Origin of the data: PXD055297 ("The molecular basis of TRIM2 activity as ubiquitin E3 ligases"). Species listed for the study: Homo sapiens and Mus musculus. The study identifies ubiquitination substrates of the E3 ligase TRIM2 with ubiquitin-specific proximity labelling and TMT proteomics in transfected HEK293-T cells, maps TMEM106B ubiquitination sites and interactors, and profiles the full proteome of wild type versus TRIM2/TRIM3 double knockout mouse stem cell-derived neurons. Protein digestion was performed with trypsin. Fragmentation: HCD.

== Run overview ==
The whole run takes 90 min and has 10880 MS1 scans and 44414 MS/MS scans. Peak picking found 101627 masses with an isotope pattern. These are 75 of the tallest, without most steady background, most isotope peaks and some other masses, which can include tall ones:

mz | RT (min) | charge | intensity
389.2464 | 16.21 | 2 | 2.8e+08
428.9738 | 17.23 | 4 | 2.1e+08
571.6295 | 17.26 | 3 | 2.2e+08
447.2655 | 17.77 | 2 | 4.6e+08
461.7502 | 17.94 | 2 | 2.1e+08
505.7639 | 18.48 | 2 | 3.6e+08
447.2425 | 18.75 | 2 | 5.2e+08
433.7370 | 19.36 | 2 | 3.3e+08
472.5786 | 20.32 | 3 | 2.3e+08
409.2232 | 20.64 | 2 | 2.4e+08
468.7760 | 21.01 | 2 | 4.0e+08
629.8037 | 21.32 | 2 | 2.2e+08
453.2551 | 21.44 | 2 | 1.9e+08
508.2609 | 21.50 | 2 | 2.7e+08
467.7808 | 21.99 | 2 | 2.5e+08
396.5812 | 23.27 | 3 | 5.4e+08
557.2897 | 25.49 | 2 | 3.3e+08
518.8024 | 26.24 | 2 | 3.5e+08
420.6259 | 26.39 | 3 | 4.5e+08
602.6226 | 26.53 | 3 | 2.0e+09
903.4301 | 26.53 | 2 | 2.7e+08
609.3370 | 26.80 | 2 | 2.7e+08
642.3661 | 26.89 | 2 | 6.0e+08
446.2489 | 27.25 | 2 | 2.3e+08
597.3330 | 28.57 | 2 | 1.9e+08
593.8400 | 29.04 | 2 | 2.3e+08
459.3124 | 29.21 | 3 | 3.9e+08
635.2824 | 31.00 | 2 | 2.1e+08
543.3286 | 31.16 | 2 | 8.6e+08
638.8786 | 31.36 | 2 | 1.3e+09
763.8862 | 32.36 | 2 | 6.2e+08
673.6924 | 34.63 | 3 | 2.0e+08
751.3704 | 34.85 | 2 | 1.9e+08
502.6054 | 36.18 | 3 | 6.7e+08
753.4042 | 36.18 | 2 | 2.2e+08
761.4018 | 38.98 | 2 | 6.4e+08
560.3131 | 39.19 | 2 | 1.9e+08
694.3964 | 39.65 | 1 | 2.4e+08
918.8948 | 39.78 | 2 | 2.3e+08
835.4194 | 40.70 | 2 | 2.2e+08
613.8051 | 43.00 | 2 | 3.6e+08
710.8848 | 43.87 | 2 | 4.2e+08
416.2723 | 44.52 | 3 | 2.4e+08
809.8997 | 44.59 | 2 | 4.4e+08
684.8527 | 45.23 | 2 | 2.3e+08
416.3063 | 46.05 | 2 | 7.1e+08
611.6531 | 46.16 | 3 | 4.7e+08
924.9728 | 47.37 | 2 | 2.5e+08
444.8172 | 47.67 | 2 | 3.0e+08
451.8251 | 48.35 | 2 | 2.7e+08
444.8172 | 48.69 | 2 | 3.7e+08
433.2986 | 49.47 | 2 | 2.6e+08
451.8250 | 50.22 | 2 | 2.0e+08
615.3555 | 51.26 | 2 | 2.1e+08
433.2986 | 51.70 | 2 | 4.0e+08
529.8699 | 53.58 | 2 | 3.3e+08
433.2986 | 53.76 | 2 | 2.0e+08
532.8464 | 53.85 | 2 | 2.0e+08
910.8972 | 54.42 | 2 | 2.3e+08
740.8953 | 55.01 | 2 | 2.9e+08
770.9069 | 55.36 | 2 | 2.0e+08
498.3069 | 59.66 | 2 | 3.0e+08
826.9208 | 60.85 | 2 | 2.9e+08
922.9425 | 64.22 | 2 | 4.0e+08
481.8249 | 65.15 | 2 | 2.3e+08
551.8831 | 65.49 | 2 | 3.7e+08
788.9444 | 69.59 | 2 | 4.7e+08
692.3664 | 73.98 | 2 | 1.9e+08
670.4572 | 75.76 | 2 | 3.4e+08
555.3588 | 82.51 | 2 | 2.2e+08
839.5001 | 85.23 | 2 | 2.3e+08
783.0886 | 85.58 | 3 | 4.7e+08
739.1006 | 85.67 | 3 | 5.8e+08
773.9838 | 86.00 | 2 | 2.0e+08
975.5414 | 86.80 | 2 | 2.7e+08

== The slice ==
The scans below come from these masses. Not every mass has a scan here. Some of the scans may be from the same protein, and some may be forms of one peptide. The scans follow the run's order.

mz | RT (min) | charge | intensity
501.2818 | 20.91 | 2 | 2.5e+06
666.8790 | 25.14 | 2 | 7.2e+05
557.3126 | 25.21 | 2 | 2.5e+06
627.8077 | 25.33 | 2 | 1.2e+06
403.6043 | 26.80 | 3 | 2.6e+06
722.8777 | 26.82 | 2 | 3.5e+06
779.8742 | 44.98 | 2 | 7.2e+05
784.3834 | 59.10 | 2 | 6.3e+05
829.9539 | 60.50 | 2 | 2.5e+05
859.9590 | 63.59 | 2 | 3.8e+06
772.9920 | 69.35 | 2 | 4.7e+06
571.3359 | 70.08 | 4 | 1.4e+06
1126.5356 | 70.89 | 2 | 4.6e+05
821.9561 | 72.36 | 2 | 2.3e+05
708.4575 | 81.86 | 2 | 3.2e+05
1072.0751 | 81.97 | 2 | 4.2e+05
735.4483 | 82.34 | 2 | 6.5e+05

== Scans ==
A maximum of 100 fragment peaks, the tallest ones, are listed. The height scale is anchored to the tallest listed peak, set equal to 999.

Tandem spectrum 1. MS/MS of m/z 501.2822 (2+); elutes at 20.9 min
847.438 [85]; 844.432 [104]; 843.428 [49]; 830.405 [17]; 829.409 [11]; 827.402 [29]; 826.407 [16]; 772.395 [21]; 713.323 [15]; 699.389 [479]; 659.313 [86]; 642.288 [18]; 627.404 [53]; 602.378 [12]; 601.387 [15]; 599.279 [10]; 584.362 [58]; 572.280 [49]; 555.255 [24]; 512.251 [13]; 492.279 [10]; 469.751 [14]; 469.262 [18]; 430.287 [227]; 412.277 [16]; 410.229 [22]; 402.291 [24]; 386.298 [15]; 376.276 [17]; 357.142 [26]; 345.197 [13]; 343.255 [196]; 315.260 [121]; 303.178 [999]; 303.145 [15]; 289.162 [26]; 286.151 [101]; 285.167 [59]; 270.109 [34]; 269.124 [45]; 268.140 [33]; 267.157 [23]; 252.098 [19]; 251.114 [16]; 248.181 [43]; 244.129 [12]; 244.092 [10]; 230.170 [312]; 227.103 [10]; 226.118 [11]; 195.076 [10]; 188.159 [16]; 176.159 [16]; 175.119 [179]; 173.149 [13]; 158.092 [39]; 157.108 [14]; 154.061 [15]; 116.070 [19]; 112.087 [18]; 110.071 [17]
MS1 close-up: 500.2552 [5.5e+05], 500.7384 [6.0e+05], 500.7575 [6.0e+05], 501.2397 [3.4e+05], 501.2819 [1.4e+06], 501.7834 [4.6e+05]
Match: (tmt)-ISPGDQR
Estimated confidence: 95%
Source protein: Neural proliferation differentiation and control protein 1 (Npdc1, Q64322)
Assigned peaks: [(175.119, "y_1 +R"), (303.178, "y_2 +Q"), (572.280, "y_5 +PGD"), (659.313, "y_6 +S"), (343.255, "b_1 +(tmt)-I"), (430.287, "b_2 +S"), (584.362, "b_4 +PG"), (699.389, "b_5 +D"), (157.108, "y_1-H2O"), (158.092, "y_1-NH3"), (285.167, "y_2-H2O"), (286.151, "y_2-NH3"), (555.255, "y_5-NH3"), (642.288, "y_6-NH3"), (412.277, "b_2-H2O"), (315.260, "a_1"), (402.291, "a_2"), (492.279, "precursor-H2O++"), (244.092, "internal DQ"), (270.109, "internal PGD"), (357.142, "internal SPGD"), (112.087, "immonium R-NH3"), (230.170, "whole tag")]

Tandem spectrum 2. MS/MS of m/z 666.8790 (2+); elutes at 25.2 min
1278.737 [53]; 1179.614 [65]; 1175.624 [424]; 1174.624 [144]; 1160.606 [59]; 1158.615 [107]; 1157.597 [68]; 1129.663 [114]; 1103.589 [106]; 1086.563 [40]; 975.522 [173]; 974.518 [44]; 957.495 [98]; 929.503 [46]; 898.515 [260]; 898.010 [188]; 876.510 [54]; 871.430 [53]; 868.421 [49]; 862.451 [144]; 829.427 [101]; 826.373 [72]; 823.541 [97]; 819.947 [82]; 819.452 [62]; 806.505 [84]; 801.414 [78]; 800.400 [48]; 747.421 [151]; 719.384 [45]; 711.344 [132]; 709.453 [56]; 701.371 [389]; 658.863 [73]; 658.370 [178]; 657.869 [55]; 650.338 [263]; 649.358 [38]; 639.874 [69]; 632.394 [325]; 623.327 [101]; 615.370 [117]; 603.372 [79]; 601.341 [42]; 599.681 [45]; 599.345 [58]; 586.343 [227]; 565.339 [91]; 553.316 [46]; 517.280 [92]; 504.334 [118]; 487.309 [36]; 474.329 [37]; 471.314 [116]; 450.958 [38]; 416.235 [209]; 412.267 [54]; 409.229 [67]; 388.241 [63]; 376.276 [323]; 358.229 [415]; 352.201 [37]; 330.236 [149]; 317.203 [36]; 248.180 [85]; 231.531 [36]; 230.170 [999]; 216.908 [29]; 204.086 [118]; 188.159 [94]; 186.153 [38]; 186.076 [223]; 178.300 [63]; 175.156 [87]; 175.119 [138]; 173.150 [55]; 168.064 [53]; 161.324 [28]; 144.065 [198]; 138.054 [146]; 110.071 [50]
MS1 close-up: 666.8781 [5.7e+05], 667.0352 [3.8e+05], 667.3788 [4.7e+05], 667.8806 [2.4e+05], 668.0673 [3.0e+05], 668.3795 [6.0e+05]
Match: (tmt)-QIDDQQK(tmt)
Estimated confidence: 99%
Source protein: Serine/threonine-protein kinase tousled-like 1 (Tlk1, Q8C0V0)
Assigned peaks: [(376.276, "y_1 +K(tmt)"), (504.334, "y_2 +Q"), (632.394, "y_3 +Q"), (747.421, "y_4 +D"), (862.451, "y_5 +D"), (358.229, "b_1 +(tmt)-Q"), (471.314, "b_2 +I"), (586.343, "b_3 +D"), (701.371, "b_4 +D"), (829.427, "b_5 +Q"), (487.309, "y_2-NH3"), (615.370, "y_3-NH3"), (330.236, "a_1"), (657.869, "precursor-H2O++"), (658.370, "precursor-NH3++"), (230.170, "whole tag")]

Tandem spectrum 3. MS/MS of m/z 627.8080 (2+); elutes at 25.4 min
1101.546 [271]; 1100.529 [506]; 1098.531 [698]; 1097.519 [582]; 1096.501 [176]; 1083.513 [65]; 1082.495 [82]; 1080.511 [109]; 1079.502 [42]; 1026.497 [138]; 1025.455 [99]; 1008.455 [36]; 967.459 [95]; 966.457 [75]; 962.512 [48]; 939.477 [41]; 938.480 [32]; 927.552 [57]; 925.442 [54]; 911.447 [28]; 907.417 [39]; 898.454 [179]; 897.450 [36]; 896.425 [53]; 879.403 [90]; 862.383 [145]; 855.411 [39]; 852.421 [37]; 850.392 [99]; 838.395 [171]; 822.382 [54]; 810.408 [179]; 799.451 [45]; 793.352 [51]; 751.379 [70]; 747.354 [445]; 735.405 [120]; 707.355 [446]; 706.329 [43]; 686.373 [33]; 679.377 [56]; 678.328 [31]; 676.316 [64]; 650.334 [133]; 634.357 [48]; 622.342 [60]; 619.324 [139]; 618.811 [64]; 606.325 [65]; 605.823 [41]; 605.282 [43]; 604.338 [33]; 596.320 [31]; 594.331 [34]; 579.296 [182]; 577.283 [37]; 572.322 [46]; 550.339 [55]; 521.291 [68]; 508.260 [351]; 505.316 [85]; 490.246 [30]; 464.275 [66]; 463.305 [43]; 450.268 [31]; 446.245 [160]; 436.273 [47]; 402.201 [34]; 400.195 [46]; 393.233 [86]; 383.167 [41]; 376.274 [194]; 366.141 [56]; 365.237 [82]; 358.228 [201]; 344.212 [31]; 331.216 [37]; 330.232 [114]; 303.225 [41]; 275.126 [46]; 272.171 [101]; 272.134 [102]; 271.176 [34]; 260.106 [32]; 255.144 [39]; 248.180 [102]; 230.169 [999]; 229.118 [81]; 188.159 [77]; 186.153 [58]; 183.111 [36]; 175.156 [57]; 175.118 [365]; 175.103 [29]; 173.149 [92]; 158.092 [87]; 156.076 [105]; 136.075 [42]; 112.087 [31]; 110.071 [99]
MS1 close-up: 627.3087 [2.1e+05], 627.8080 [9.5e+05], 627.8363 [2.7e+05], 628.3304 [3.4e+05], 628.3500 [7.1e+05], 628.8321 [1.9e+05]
Match: (tmt)-YDAAGMQNR
Estimated confidence: 99%
Source protein: Broad substrate specificity ATP-binding cassette transporter ABCG2 (Abcg2, Q7TMS5)
Assigned peaks: [(175.118, "y_1 +R"), (605.282, "y_5"), (676.316, "y_6 +A"), (747.354, "y_7 +A"), (862.383, "y_8 +D"), (393.233, "b_1 +(tmt)-Y"), (508.260, "b_2 +D"), (579.296, "b_3 +A"), (650.334, "b_4 +A"), (707.355, "b_5 +G"), (838.395, "b_6 +M"), (966.457, "b_7 +Q"), (158.092, "y_1-NH3"), (272.134, "y_2-NH3"), (400.195, "y_3-NH3"), (490.246, "b_2-H2O"), (365.237, "a_1"), (622.342, "a_4"), (260.106, "internal AGM"), (112.087, "immonium R-NH3"), (136.075, "immonium Y"), (230.169, "whole tag")]
Probable co-eluting peptide: (tmt)-TDMESSK(tmt), charge 2, m/z 628.33; its peaks: y_1 376.274, b_2 446.245, y_2 463.305, y_3 550.339, b_3 577.283, y_4 679.377, b_4 706.329, y_6 925.442

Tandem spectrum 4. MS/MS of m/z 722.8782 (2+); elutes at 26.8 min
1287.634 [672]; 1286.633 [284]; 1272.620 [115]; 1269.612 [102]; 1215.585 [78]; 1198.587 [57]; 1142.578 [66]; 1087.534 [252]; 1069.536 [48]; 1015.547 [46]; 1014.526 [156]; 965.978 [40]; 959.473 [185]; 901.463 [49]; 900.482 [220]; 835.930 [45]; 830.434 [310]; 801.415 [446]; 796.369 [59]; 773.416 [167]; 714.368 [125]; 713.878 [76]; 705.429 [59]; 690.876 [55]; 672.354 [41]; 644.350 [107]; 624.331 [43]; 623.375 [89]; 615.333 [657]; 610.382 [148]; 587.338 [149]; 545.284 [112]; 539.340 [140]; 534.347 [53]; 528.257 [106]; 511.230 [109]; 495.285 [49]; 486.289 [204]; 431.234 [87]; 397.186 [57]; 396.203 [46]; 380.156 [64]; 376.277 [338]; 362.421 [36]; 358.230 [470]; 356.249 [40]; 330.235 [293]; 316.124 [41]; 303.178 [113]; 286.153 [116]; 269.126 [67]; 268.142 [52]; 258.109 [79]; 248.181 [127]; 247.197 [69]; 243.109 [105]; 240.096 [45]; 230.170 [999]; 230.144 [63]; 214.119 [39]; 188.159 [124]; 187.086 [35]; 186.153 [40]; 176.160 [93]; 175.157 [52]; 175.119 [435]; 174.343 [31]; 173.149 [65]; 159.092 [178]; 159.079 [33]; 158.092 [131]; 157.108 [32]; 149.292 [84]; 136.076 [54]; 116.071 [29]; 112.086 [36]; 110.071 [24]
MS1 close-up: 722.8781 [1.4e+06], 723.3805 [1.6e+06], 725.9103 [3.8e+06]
Match: (tmt)-QQEWVNQQR
Estimated confidence: 99%
Source protein: Serine/threonine-protein kinase tousled-like 1 (Tlk1, Q8C0V0)
Assigned peaks: [(175.119, "y_1 +R"), (303.178, "y_2 +Q"), (431.234, "y_3 +Q"), (545.284, "y_4 +N"), (644.350, "y_5 +V"), (830.434, "y_6 +W"), (959.473, "y_7 +E"), (1087.534, "y_8 +Q"), (358.230, "b_1 +(tmt)-Q"), (486.289, "b_2 +Q"), (615.333, "b_3 +E"), (801.415, "b_4 +W"), (900.482, "b_5 +V"), (1014.526, "b_6 +N"), (1142.578, "b_7 +Q"), (157.108, "y_1-H2O"), (158.092, "y_1-NH3"), (286.153, "y_2-NH3"), (528.257, "y_4-NH3"), (1069.536, "y_8-H2O"), (330.235, "a_1"), (587.338, "a_3"), (773.416, "a_4"), (713.878, "precursor-H2O++"), (714.368, "precursor-NH3++"), (214.119, "internal VN"), (243.109, "internal NQ"), (258.109, "internal QE"), (112.086, "immonium R-NH3"), (159.092, "immonium W"), (230.170, "whole tag")]

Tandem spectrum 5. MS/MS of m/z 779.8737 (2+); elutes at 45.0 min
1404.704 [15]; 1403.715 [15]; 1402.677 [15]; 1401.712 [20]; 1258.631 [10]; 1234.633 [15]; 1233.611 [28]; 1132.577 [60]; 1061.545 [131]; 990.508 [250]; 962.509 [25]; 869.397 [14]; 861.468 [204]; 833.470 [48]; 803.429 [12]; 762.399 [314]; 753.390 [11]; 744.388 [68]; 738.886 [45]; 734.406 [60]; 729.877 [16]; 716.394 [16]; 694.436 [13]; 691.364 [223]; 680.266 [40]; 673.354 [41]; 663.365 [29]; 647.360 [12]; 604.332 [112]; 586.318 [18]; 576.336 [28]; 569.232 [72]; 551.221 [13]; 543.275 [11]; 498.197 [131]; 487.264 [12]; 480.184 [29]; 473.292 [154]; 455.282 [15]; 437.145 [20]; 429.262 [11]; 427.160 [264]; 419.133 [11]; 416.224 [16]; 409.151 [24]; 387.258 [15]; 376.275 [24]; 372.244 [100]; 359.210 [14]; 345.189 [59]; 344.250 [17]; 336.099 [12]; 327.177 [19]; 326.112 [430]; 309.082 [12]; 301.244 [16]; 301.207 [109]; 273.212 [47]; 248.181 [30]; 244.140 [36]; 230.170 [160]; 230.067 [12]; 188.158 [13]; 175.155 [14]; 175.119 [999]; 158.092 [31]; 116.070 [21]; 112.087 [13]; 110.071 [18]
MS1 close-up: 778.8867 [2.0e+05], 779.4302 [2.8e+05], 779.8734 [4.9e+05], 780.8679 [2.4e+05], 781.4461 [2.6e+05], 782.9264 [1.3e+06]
Match: (tmt)-AATMSAVEAATC(triox)R
Estimated confidence: 90%
Source protein: Pyrroline-5-carboxylate reductase 3 (Pycr3, Q9DCC4)
Assigned peaks: [(175.119, "y_1 +R"), (326.112, "y_2 +C(triox)"), (427.160, "y_3 +T"), (498.197, "y_4 +A"), (569.232, "y_5 +A"), (301.207, "b_1 +(tmt)-A"), (372.244, "b_2 +A"), (473.292, "b_3 +T"), (604.332, "b_4 +M"), (691.364, "b_5 +S"), (762.399, "b_6 +A"), (861.468, "b_7 +V"), (990.508, "b_8 +E"), (1061.545, "b_9 +A"), (1132.577, "b_10 +A"), (158.092, "y_1-NH3"), (309.082, "y_2-NH3"), (409.151, "y_3-H2O"), (480.184, "y_4-H2O"), (551.221, "y_5-H2O"), (680.266, "y_6-H2O"), (455.282, "b_3-H2O"), (586.318, "b_4-H2O"), (673.354, "b_5-H2O"), (744.388, "b_6-H2O"), (273.212, "a_1"), (344.250, "a_2"), (576.336, "a_4"), (663.365, "a_5"), (734.406, "a_6"), (833.470, "a_7"), (112.087, "immonium R-NH3"), (230.170, "whole tag")]

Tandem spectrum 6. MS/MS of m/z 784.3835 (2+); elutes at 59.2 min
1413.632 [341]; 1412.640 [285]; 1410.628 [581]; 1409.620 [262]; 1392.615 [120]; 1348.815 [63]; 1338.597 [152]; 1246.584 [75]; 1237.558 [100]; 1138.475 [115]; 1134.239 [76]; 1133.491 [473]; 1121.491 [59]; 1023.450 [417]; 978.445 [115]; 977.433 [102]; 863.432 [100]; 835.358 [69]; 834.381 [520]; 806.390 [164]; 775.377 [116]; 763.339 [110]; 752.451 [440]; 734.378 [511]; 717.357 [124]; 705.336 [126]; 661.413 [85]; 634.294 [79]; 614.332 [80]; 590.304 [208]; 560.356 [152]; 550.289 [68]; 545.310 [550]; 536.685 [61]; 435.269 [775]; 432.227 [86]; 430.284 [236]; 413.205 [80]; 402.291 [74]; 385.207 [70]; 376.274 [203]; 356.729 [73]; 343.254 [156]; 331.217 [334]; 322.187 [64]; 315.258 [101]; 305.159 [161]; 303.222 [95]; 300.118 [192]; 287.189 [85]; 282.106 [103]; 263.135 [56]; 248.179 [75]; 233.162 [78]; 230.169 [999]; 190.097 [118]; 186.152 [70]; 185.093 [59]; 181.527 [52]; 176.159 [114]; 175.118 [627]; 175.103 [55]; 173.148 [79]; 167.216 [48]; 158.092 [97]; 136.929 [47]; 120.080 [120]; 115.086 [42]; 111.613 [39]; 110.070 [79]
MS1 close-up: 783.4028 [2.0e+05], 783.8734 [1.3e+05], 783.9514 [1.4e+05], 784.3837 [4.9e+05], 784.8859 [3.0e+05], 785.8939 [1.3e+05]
Match: (tmt)-TVDC(cam)EPSDLFR
Estimated confidence: 99%
Source protein: Phosphatidate cytidylyltransferase 2 (Cds2, Q99L43)
Assigned peaks: [(175.118, "y_1 +R"), (322.187, "y_2 +F"), (435.269, "y_3 +L"), (550.289, "y_4 +D"), (734.378, "y_6 +PS"), (1023.450, "y_8 +C(cam)E"), (1138.475, "y_9 +D"), (331.217, "b_1 +(tmt)-T"), (430.284, "b_2 +V"), (545.310, "b_3 +D"), (705.336, "b_4 +C(cam)"), (834.381, "b_5 +E"), (1133.491, "b_8 +PSD"), (1246.584, "b_9 +L"), (158.092, "y_1-NH3"), (305.159, "y_2-NH3"), (717.357, "y_6-NH3"), (303.222, "a_1"), (402.291, "a_2"), (806.390, "a_5"), (775.377, "precursor-H2O++"), (185.093, "internal PS"), (282.106, "internal PSD-H2O"), (300.118, "internal PSD"), (120.080, "immonium F"), (230.169, "whole tag")]

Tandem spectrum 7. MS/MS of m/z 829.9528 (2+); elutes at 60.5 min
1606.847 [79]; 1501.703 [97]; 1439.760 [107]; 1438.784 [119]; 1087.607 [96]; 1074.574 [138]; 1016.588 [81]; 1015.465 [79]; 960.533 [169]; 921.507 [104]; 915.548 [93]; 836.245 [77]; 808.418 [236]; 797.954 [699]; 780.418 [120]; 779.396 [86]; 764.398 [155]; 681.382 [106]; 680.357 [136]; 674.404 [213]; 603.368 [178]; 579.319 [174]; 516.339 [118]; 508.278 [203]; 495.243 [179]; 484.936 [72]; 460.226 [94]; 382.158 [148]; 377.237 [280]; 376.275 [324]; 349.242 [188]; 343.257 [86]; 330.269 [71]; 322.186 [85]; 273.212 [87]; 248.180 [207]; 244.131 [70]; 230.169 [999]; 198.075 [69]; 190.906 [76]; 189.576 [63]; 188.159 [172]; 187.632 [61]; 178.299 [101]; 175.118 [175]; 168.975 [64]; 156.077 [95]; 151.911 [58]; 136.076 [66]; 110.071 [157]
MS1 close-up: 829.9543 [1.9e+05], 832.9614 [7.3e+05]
Match: (tmt)-FMATQIASGM(ox)K(tmt)
Estimated confidence: 99%
Source protein: Discoidin domain-containing receptor 2 (Ddr2, Q62371)
Assigned peaks: [(376.275, "y_1 +K(tmt)"), (377.237, "b_1 +(tmt)-F"), (508.278, "b_2 +M"), (579.319, "b_3 +A"), (680.357, "b_4 +T"), (808.418, "b_5 +Q"), (921.507, "b_6 +I"), (603.368, "y_4-CH4SO"), (674.404, "y_5-CH4SO"), (915.548, "y_7-CH4SO"), (1016.588, "y_8-CH4SO"), (349.242, "a_1"), (797.954, "precursor-CH4SO++"), (230.169, "whole tag")]

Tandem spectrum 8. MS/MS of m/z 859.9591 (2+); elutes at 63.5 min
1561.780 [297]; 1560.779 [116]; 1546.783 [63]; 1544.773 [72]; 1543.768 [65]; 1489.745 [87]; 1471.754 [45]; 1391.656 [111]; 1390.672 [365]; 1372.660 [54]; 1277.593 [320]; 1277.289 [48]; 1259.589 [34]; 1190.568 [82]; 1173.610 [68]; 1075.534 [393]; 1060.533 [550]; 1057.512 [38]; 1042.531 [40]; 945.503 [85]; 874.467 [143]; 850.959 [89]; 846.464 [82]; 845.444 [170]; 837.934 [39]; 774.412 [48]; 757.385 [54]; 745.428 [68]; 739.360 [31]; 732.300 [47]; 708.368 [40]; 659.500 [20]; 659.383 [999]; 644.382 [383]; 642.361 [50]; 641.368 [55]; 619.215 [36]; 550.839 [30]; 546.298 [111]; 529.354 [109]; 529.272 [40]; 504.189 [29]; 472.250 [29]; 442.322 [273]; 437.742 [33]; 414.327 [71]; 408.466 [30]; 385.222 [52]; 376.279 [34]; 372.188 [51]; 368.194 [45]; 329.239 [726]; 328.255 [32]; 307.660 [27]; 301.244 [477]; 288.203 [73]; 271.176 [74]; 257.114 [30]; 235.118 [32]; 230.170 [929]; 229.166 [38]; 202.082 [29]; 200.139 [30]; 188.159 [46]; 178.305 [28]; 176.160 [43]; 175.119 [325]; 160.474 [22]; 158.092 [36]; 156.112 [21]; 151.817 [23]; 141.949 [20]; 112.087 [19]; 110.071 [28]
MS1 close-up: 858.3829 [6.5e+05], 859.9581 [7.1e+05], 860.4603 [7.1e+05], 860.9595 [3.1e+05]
Match: (tmt)-VISDTEADIGSNLR
Estimated confidence: 99%
Source protein: Contactin-2 (Cntn2, Q61330)
Assigned peaks: [(175.119, "y_1 +R"), (288.203, "y_2 +L"), (546.298, "y_5 +GSN"), (659.383, "y_6 +I"), (774.412, "y_7 +D"), (845.444, "y_8 +A"), (1075.534, "y_10 +TE"), (1190.568, "y_11 +D"), (1277.593, "y_12 +S"), (1390.672, "y_13 +I"), (329.239, "b_1 +(tmt)-V"), (442.322, "b_2 +I"), (529.354, "b_3 +S"), (644.382, "b_4 +D"), (745.428, "b_5 +T"), (874.467, "b_6 +E"), (945.503, "b_7 +A"), (1060.533, "b_8 +D"), (1173.610, "b_9 +I"), (158.092, "y_1-NH3"), (271.176, "y_2-NH3"), (385.222, "y_3-NH3"), (472.250, "y_4-NH3"), (529.272, "y_5-NH3"), (641.368, "y_6-H2O"), (642.361, "y_6-NH3"), (757.385, "y_7-NH3"), (1057.512, "y_10-H2O"), (1259.589, "y_12-H2O"), (1372.660, "y_13-H2O"), (1042.531, "b_8-H2O"), (301.244, "a_1"), (414.327, "a_2"), (850.959, "precursor-H2O++"), (202.082, "internal SN"), (372.188, "internal IGSN"), (112.087, "immonium R-NH3"), (230.170, "whole tag")]

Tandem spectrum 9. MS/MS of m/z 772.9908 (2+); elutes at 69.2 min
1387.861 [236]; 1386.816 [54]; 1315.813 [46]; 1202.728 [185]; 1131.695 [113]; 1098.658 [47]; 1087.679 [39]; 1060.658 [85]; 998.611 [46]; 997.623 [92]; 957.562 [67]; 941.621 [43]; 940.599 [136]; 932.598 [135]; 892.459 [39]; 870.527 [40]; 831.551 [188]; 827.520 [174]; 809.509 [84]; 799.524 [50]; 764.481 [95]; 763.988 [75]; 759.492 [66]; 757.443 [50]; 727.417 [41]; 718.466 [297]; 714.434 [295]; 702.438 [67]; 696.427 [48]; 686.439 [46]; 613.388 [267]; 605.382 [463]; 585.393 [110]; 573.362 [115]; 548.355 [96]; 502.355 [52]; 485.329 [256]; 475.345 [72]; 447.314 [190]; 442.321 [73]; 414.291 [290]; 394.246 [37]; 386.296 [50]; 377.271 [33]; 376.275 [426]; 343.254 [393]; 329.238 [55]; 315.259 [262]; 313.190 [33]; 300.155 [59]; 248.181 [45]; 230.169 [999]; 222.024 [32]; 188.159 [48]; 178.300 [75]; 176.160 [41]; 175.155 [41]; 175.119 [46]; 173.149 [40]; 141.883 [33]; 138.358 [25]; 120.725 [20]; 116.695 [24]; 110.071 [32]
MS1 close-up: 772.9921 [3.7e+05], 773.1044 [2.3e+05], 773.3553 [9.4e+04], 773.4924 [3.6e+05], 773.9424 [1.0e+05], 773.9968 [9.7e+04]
Match: (tmt)-IAAQTLLGTAK(tmt)
Estimated confidence: 99%
Source protein: Pyrroline-5-carboxylate reductase 3 (Pycr3, Q9DCC4)
Assigned peaks: [(376.275, "y_1 +K(tmt)"), (447.314, "y_2 +A"), (548.355, "y_3 +T"), (605.382, "y_4 +G"), (718.466, "y_5 +L"), (831.551, "y_6 +L"), (932.598, "y_7 +T"), (1060.658, "y_8 +Q"), (1131.695, "y_9 +A"), (1202.728, "y_10 +A"), (343.254, "b_1 +(tmt)-I"), (414.291, "b_2 +A"), (485.329, "b_3 +A"), (613.388, "b_4 +Q"), (714.434, "b_5 +T"), (827.520, "b_6 +L"), (940.599, "b_7 +L"), (997.623, "b_8 +G"), (696.427, "b_5-H2O"), (809.509, "b_6-H2O"), (315.259, "a_1"), (386.296, "a_2"), (585.393, "a_4"), (686.439, "a_5"), (799.524, "a_6"), (763.988, "precursor-H2O++"), (764.481, "precursor-NH3++"), (230.169, "whole tag")]

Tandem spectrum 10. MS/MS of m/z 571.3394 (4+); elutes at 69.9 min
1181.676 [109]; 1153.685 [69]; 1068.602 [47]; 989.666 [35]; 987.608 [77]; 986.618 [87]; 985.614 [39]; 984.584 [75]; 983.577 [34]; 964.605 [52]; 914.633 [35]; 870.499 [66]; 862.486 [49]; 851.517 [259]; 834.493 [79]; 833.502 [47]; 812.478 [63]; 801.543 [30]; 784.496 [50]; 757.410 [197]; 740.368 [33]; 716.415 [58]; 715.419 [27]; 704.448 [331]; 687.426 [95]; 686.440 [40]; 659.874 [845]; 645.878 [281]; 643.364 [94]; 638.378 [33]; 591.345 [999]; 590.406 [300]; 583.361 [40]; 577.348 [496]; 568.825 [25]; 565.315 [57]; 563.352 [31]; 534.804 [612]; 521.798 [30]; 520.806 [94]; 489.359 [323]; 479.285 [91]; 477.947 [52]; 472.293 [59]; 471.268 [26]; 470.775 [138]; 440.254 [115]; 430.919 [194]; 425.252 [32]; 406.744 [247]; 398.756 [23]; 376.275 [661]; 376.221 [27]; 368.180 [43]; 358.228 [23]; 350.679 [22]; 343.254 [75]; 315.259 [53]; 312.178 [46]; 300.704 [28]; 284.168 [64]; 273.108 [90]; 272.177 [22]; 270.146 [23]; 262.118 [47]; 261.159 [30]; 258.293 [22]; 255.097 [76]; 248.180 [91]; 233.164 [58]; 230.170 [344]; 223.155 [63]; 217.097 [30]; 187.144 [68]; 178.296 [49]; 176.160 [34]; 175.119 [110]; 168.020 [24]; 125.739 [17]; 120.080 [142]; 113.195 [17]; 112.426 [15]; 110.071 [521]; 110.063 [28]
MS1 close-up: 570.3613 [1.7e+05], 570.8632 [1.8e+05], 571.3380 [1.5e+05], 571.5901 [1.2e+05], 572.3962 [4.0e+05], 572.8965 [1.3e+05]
Match: (tmt)-TLRPDQQLHIFNTLK(tmt)
Estimated confidence: 98%
Source protein: Phosphatidate cytidylyltransferase 2 (Cds2, Q99L43)
Assigned peaks: [(376.275, "y_1 +K(tmt)"), (489.359, "y_2 +L"), (590.406, "y_3 +T"), (704.448, "y_4 +N"), (851.517, "y_5 +F"), (964.605, "y_6 +I"), (300.704, "b_3++ +(tmt)-TLR"), (812.478, "b_5 +PD"), (406.744, "b_5++"), (470.775, "b_6++ +Q"), (1068.602, "b_7 +Q"), (534.804, "b_7++"), (1181.676, "b_8 +L"), (591.345, "b_8++"), (659.874, "b_9++ +H"), (440.254, "b_9+++"), (716.415, "b_10++ +I"), (477.947, "b_10+++"), (686.440, "y_4-H2O"), (687.426, "y_4-NH3"), (833.502, "y_5-H2O"), (834.493, "y_5-NH3"), (1153.685, "a_8"), (233.164, "internal IF-CO"), (261.159, "internal IF"), (262.118, "internal FN"), (110.071, "immonium H"), (120.080, "immonium F"), (230.170, "whole tag")]

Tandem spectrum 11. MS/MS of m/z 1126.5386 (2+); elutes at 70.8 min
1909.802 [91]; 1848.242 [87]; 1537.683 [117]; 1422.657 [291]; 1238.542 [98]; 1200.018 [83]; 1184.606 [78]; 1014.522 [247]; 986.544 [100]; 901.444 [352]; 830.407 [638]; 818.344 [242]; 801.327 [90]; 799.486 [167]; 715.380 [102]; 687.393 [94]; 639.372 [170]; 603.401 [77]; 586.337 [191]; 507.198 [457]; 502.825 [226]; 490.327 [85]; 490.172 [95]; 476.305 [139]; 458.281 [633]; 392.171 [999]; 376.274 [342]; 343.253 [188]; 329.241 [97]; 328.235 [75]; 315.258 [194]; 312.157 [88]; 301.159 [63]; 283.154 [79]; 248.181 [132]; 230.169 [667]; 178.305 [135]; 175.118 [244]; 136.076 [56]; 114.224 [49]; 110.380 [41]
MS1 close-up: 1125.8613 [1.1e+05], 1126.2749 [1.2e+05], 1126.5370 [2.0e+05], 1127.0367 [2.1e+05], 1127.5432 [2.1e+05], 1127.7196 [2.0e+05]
Match: (tmt)-LDQEDALLGSYPVDDGC(cam)R
Estimated confidence: 99%
Source protein: Tubulin-folding cofactor B (Tbcb, Q9D1E6)
Assigned peaks: [(175.118, "y_1 +R"), (392.171, "y_3 +GC(cam)"), (507.198, "y_4 +D"), (818.344, "y_7 +PVD"), (1238.542, "y_11"), (1422.657, "y_13 +AL"), (1537.683, "y_14 +D"), (1909.802, "y_17 +DQE"), (343.253, "b_1 +(tmt)-L"), (458.281, "b_2 +D"), (586.337, "b_3 +Q"), (715.380, "b_4 +E"), (830.407, "b_5 +D"), (901.444, "b_6 +A"), (1014.522, "b_7 +L"), (490.172, "y_4-NH3"), (315.258, "a_1"), (312.157, "internal PVD"), (136.076, "immonium Y"), (230.169, "whole tag")]

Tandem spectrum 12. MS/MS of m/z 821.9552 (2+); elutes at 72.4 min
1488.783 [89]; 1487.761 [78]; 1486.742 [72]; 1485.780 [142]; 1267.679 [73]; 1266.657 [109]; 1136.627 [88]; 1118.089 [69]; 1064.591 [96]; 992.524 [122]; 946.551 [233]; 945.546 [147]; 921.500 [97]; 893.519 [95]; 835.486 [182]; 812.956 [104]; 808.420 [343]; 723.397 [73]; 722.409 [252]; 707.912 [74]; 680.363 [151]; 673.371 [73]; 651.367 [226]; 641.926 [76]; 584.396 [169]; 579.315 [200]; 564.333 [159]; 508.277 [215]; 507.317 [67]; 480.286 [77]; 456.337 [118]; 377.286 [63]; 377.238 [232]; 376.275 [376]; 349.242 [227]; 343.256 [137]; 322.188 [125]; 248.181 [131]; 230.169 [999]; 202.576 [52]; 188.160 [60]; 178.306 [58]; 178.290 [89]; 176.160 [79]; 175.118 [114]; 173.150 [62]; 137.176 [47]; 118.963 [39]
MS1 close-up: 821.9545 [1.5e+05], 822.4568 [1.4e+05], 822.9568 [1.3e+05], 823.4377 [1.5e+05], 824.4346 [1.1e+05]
Against scan 7, this peptide measures about 16.00 Da lighter. Shared peaks include scan 7's b_1, b_2, b_3, b_4, b_5, b_6 and y_1.
Match: (tmt)-FMATQIASGMK(tmt)
Estimated confidence: 99%
Source protein: Discoidin domain-containing receptor 2 (Ddr2, Q62371)
Assigned peaks: [(376.275, "y_1 +K(tmt)"), (507.317, "y_2 +M"), (564.333, "y_3 +G"), (651.367, "y_4 +S"), (722.409, "y_5 +A"), (835.486, "y_6 +I"), (1064.591, "y_8 +TQ"), (1266.657, "y_10 +MA"), (377.238, "b_1 +(tmt)-F"), (508.277, "b_2 +M"), (579.315, "b_3 +A"), (680.363, "b_4 +T"), (808.420, "b_5 +Q"), (921.500, "b_6 +I"), (945.546, "y_7-H2O"), (349.242, "a_1"), (480.286, "a_2"), (812.956, "precursor-H2O++"), (230.169, "whole tag")]

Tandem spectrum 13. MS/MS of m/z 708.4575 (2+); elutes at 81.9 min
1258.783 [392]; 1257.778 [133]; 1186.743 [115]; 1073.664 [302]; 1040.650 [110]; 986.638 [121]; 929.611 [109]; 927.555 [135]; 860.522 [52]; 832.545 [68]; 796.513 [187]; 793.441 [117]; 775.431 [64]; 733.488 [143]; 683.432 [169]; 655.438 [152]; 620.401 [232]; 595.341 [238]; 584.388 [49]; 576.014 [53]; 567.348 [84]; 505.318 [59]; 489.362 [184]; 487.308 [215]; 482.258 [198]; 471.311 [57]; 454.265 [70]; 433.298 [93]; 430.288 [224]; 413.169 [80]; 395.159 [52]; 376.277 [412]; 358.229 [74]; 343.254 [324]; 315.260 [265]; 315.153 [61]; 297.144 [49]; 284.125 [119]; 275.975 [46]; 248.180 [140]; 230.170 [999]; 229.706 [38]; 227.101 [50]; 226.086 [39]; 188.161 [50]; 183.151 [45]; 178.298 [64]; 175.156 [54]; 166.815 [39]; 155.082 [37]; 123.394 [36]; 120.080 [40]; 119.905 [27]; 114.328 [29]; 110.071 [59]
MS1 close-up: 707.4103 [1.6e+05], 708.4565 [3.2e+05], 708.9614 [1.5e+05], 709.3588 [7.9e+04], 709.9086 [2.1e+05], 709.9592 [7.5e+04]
Match: (tmt)-LSGPVIMLK(tmt)
Estimated confidence: 99%
Source protein: Polypeptide N-acetylgalactosaminyltransferase 13 (Galnt13, Q8CF93)
Assigned peaks: [(376.277, "y_1 +K(tmt)"), (489.362, "y_2 +L"), (620.401, "y_3 +M"), (733.488, "y_4 +I"), (832.545, "y_5 +V"), (929.611, "y_6 +P"), (986.638, "y_7 +G"), (1073.664, "y_8 +S"), (343.254, "b_1 +(tmt)-L"), (430.288, "b_2 +S"), (487.308, "b_3 +G"), (683.432, "b_5 +PV"), (796.513, "b_6 +I"), (927.555, "b_7 +M"), (1040.650, "b_8 +L"), (315.260, "a_1"), (655.438, "a_5"), (155.082, "internal GP"), (230.170, "whole tag")]

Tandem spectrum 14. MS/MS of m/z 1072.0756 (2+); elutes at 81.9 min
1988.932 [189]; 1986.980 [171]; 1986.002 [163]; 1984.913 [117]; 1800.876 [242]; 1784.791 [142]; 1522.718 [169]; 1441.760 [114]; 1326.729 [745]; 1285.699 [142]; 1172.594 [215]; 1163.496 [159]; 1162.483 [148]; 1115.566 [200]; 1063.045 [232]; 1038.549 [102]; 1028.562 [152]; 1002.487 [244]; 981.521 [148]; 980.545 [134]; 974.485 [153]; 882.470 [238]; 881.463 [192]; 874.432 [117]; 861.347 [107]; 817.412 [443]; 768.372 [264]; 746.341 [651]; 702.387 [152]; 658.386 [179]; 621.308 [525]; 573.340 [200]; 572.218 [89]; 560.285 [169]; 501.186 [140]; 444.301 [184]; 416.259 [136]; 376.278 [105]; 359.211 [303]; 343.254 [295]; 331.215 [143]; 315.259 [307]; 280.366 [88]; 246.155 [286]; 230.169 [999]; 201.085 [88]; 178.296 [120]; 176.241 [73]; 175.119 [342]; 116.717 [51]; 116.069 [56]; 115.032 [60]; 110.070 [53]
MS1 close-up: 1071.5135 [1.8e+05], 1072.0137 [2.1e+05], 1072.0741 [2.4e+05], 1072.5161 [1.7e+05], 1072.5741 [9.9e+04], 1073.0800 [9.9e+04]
Match: (tmt)-LTEEDGQLGIAELELQR
Estimated confidence: 99%
Source protein: Bridge-like lipid transfer protein family member 2 (Bltp2, Q5SYL3)
Assigned peaks: [(175.119, "y_1 +R"), (416.259, "y_3 +LQ"), (658.386, "y_5 +LE"), (1028.562, "y_9"), (1326.729, "y_12 +GQL"), (1441.760, "y_13 +D"), (1800.876, "y_16 +TEE"), (343.254, "b_1 +(tmt)-L"), (444.301, "b_2 +T"), (573.340, "b_3 +E"), (702.387, "b_4 +E"), (817.412, "b_5 +D"), (874.432, "b_6 +G"), (1002.487, "b_7 +Q"), (1115.566, "b_8 +L"), (1172.594, "b_9 +G"), (1285.699, "b_10 +I"), (315.259, "a_1"), (230.169, "whole tag")]
Probable co-eluting peptide: (tmt)-EFDFLVTAEDGEGAGEAR, charge 2, m/z 1071.51; its peaks: y_2 246.155, b_3 621.308, y_8 746.341, b_4 768.372, b_5 881.463

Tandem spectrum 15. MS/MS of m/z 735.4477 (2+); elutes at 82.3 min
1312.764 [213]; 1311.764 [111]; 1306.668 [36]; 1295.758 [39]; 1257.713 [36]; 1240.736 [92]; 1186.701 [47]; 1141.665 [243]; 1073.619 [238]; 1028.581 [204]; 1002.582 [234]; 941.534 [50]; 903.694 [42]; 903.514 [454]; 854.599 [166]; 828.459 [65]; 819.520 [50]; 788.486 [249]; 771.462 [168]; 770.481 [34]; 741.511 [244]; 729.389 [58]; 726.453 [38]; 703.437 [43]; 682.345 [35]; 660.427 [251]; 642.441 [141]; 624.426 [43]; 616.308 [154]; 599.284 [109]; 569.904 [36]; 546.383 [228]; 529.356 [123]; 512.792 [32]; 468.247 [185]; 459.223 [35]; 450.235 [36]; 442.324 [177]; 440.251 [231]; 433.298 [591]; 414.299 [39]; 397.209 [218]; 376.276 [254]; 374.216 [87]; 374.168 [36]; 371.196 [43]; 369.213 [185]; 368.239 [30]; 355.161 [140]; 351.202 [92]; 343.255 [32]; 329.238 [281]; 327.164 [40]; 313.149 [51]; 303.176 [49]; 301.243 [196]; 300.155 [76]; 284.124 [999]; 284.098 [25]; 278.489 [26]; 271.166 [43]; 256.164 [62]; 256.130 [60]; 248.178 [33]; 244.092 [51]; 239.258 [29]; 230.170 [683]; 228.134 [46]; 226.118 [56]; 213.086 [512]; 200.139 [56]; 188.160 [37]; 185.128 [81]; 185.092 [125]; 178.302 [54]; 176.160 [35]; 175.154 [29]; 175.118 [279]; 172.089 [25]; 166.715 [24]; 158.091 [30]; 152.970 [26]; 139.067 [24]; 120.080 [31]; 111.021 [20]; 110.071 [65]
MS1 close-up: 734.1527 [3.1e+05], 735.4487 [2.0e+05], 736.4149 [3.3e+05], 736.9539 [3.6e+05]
Match: (tmt)-VLSLVIPQSER
Estimated confidence: 99%
Source protein: Bridge-like lipid transfer protein family member 2 (Bltp2, Q5SYL3)
Assigned peaks: [(175.118, "y_1 +R"), (616.308, "y_5"), (729.389, "y_6 +I"), (828.459, "y_7 +V"), (941.534, "y_8 +L"), (1028.581, "y_9 +S"), (1141.665, "y_10 +L"), (329.238, "b_1 +(tmt)-V"), (442.324, "b_2 +L"), (529.356, "b_3 +S"), (642.441, "b_4 +L"), (741.511, "b_5 +V"), (854.599, "b_6 +I"), (1295.758, "b_10"), (158.091, "y_1-NH3"), (374.168, "y_3-NH3"), (599.284, "y_5-NH3"), (624.426, "b_4-H2O"), (301.243, "a_1"), (726.453, "precursor-H2O++"), (313.149, "internal PQS"), (230.170, "whole tag")]

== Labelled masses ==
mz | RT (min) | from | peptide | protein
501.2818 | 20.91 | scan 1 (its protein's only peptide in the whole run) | (tmt)-ISPGDQR | Npdc1 (rests on one peptide)
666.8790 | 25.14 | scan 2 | (tmt)-QIDDQQK(tmt) | Tlk1
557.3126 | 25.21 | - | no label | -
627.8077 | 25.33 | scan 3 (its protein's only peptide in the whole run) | (tmt)-YDAAGMQNR | Abcg2 (rests on one peptide)
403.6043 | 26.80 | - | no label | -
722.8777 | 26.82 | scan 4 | (tmt)-QQEWVNQQR | Tlk1
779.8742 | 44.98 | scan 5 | (tmt)-AATMSAVEAATC(triox)R | Pycr3
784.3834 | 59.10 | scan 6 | (tmt)-TVDC(cam)EPSDLFR | Cds2
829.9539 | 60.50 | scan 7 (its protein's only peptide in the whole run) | (tmt)-FMATQIASGM(ox)K(tmt) | Ddr2 (rests on one peptide)
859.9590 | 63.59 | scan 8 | (tmt)-VISDTEADIGSNLR | Cntn2
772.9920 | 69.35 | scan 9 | (tmt)-IAAQTLLGTAK(tmt) | Pycr3
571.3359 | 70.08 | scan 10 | (tmt)-TLRPDQQLHIFNTLK(tmt) | Cds2
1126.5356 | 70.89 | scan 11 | (tmt)-LDQEDALLGSYPVDDGC(cam)R | Tbcb
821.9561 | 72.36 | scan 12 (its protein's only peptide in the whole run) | (tmt)-FMATQIASGMK(tmt) | Ddr2 (rests on one peptide)
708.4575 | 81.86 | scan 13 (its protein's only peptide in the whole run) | (tmt)-LSGPVIMLK(tmt) | Galnt13 (rests on one peptide)
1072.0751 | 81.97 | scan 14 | (tmt)-LTEEDGQLGIAELELQR | Bltp2
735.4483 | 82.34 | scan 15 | (tmt)-VLSLVIPQSER | Bltp2

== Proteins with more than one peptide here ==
- Scans 2 and 4: 2 peptides of Serine/threonine-protein kinase tousled-like 1 (Tlk1, Q8C0V0). These scans cover residues 252-258 and 328-336 of its 766 residues.
- Scans 5 and 9: 2 peptides of Pyrroline-5-carboxylate reductase 3 (Pycr3, Q9DCC4). These scans cover residues 208-218 and 255-267 of its 274 residues.
- Scans 6 and 10: 2 peptides of Phosphatidate cytidylyltransferase 2 (Cds2, Q99L43). These scans cover residues 300-310 and 414-428 of its 444 residues.
- Scans 14 and 15: 2 peptides of Bridge-like lipid transfer protein family member 2 (Bltp2, Q5SYL3). These scans cover residues 545-555 and 1920-1936 of its 2234 residues.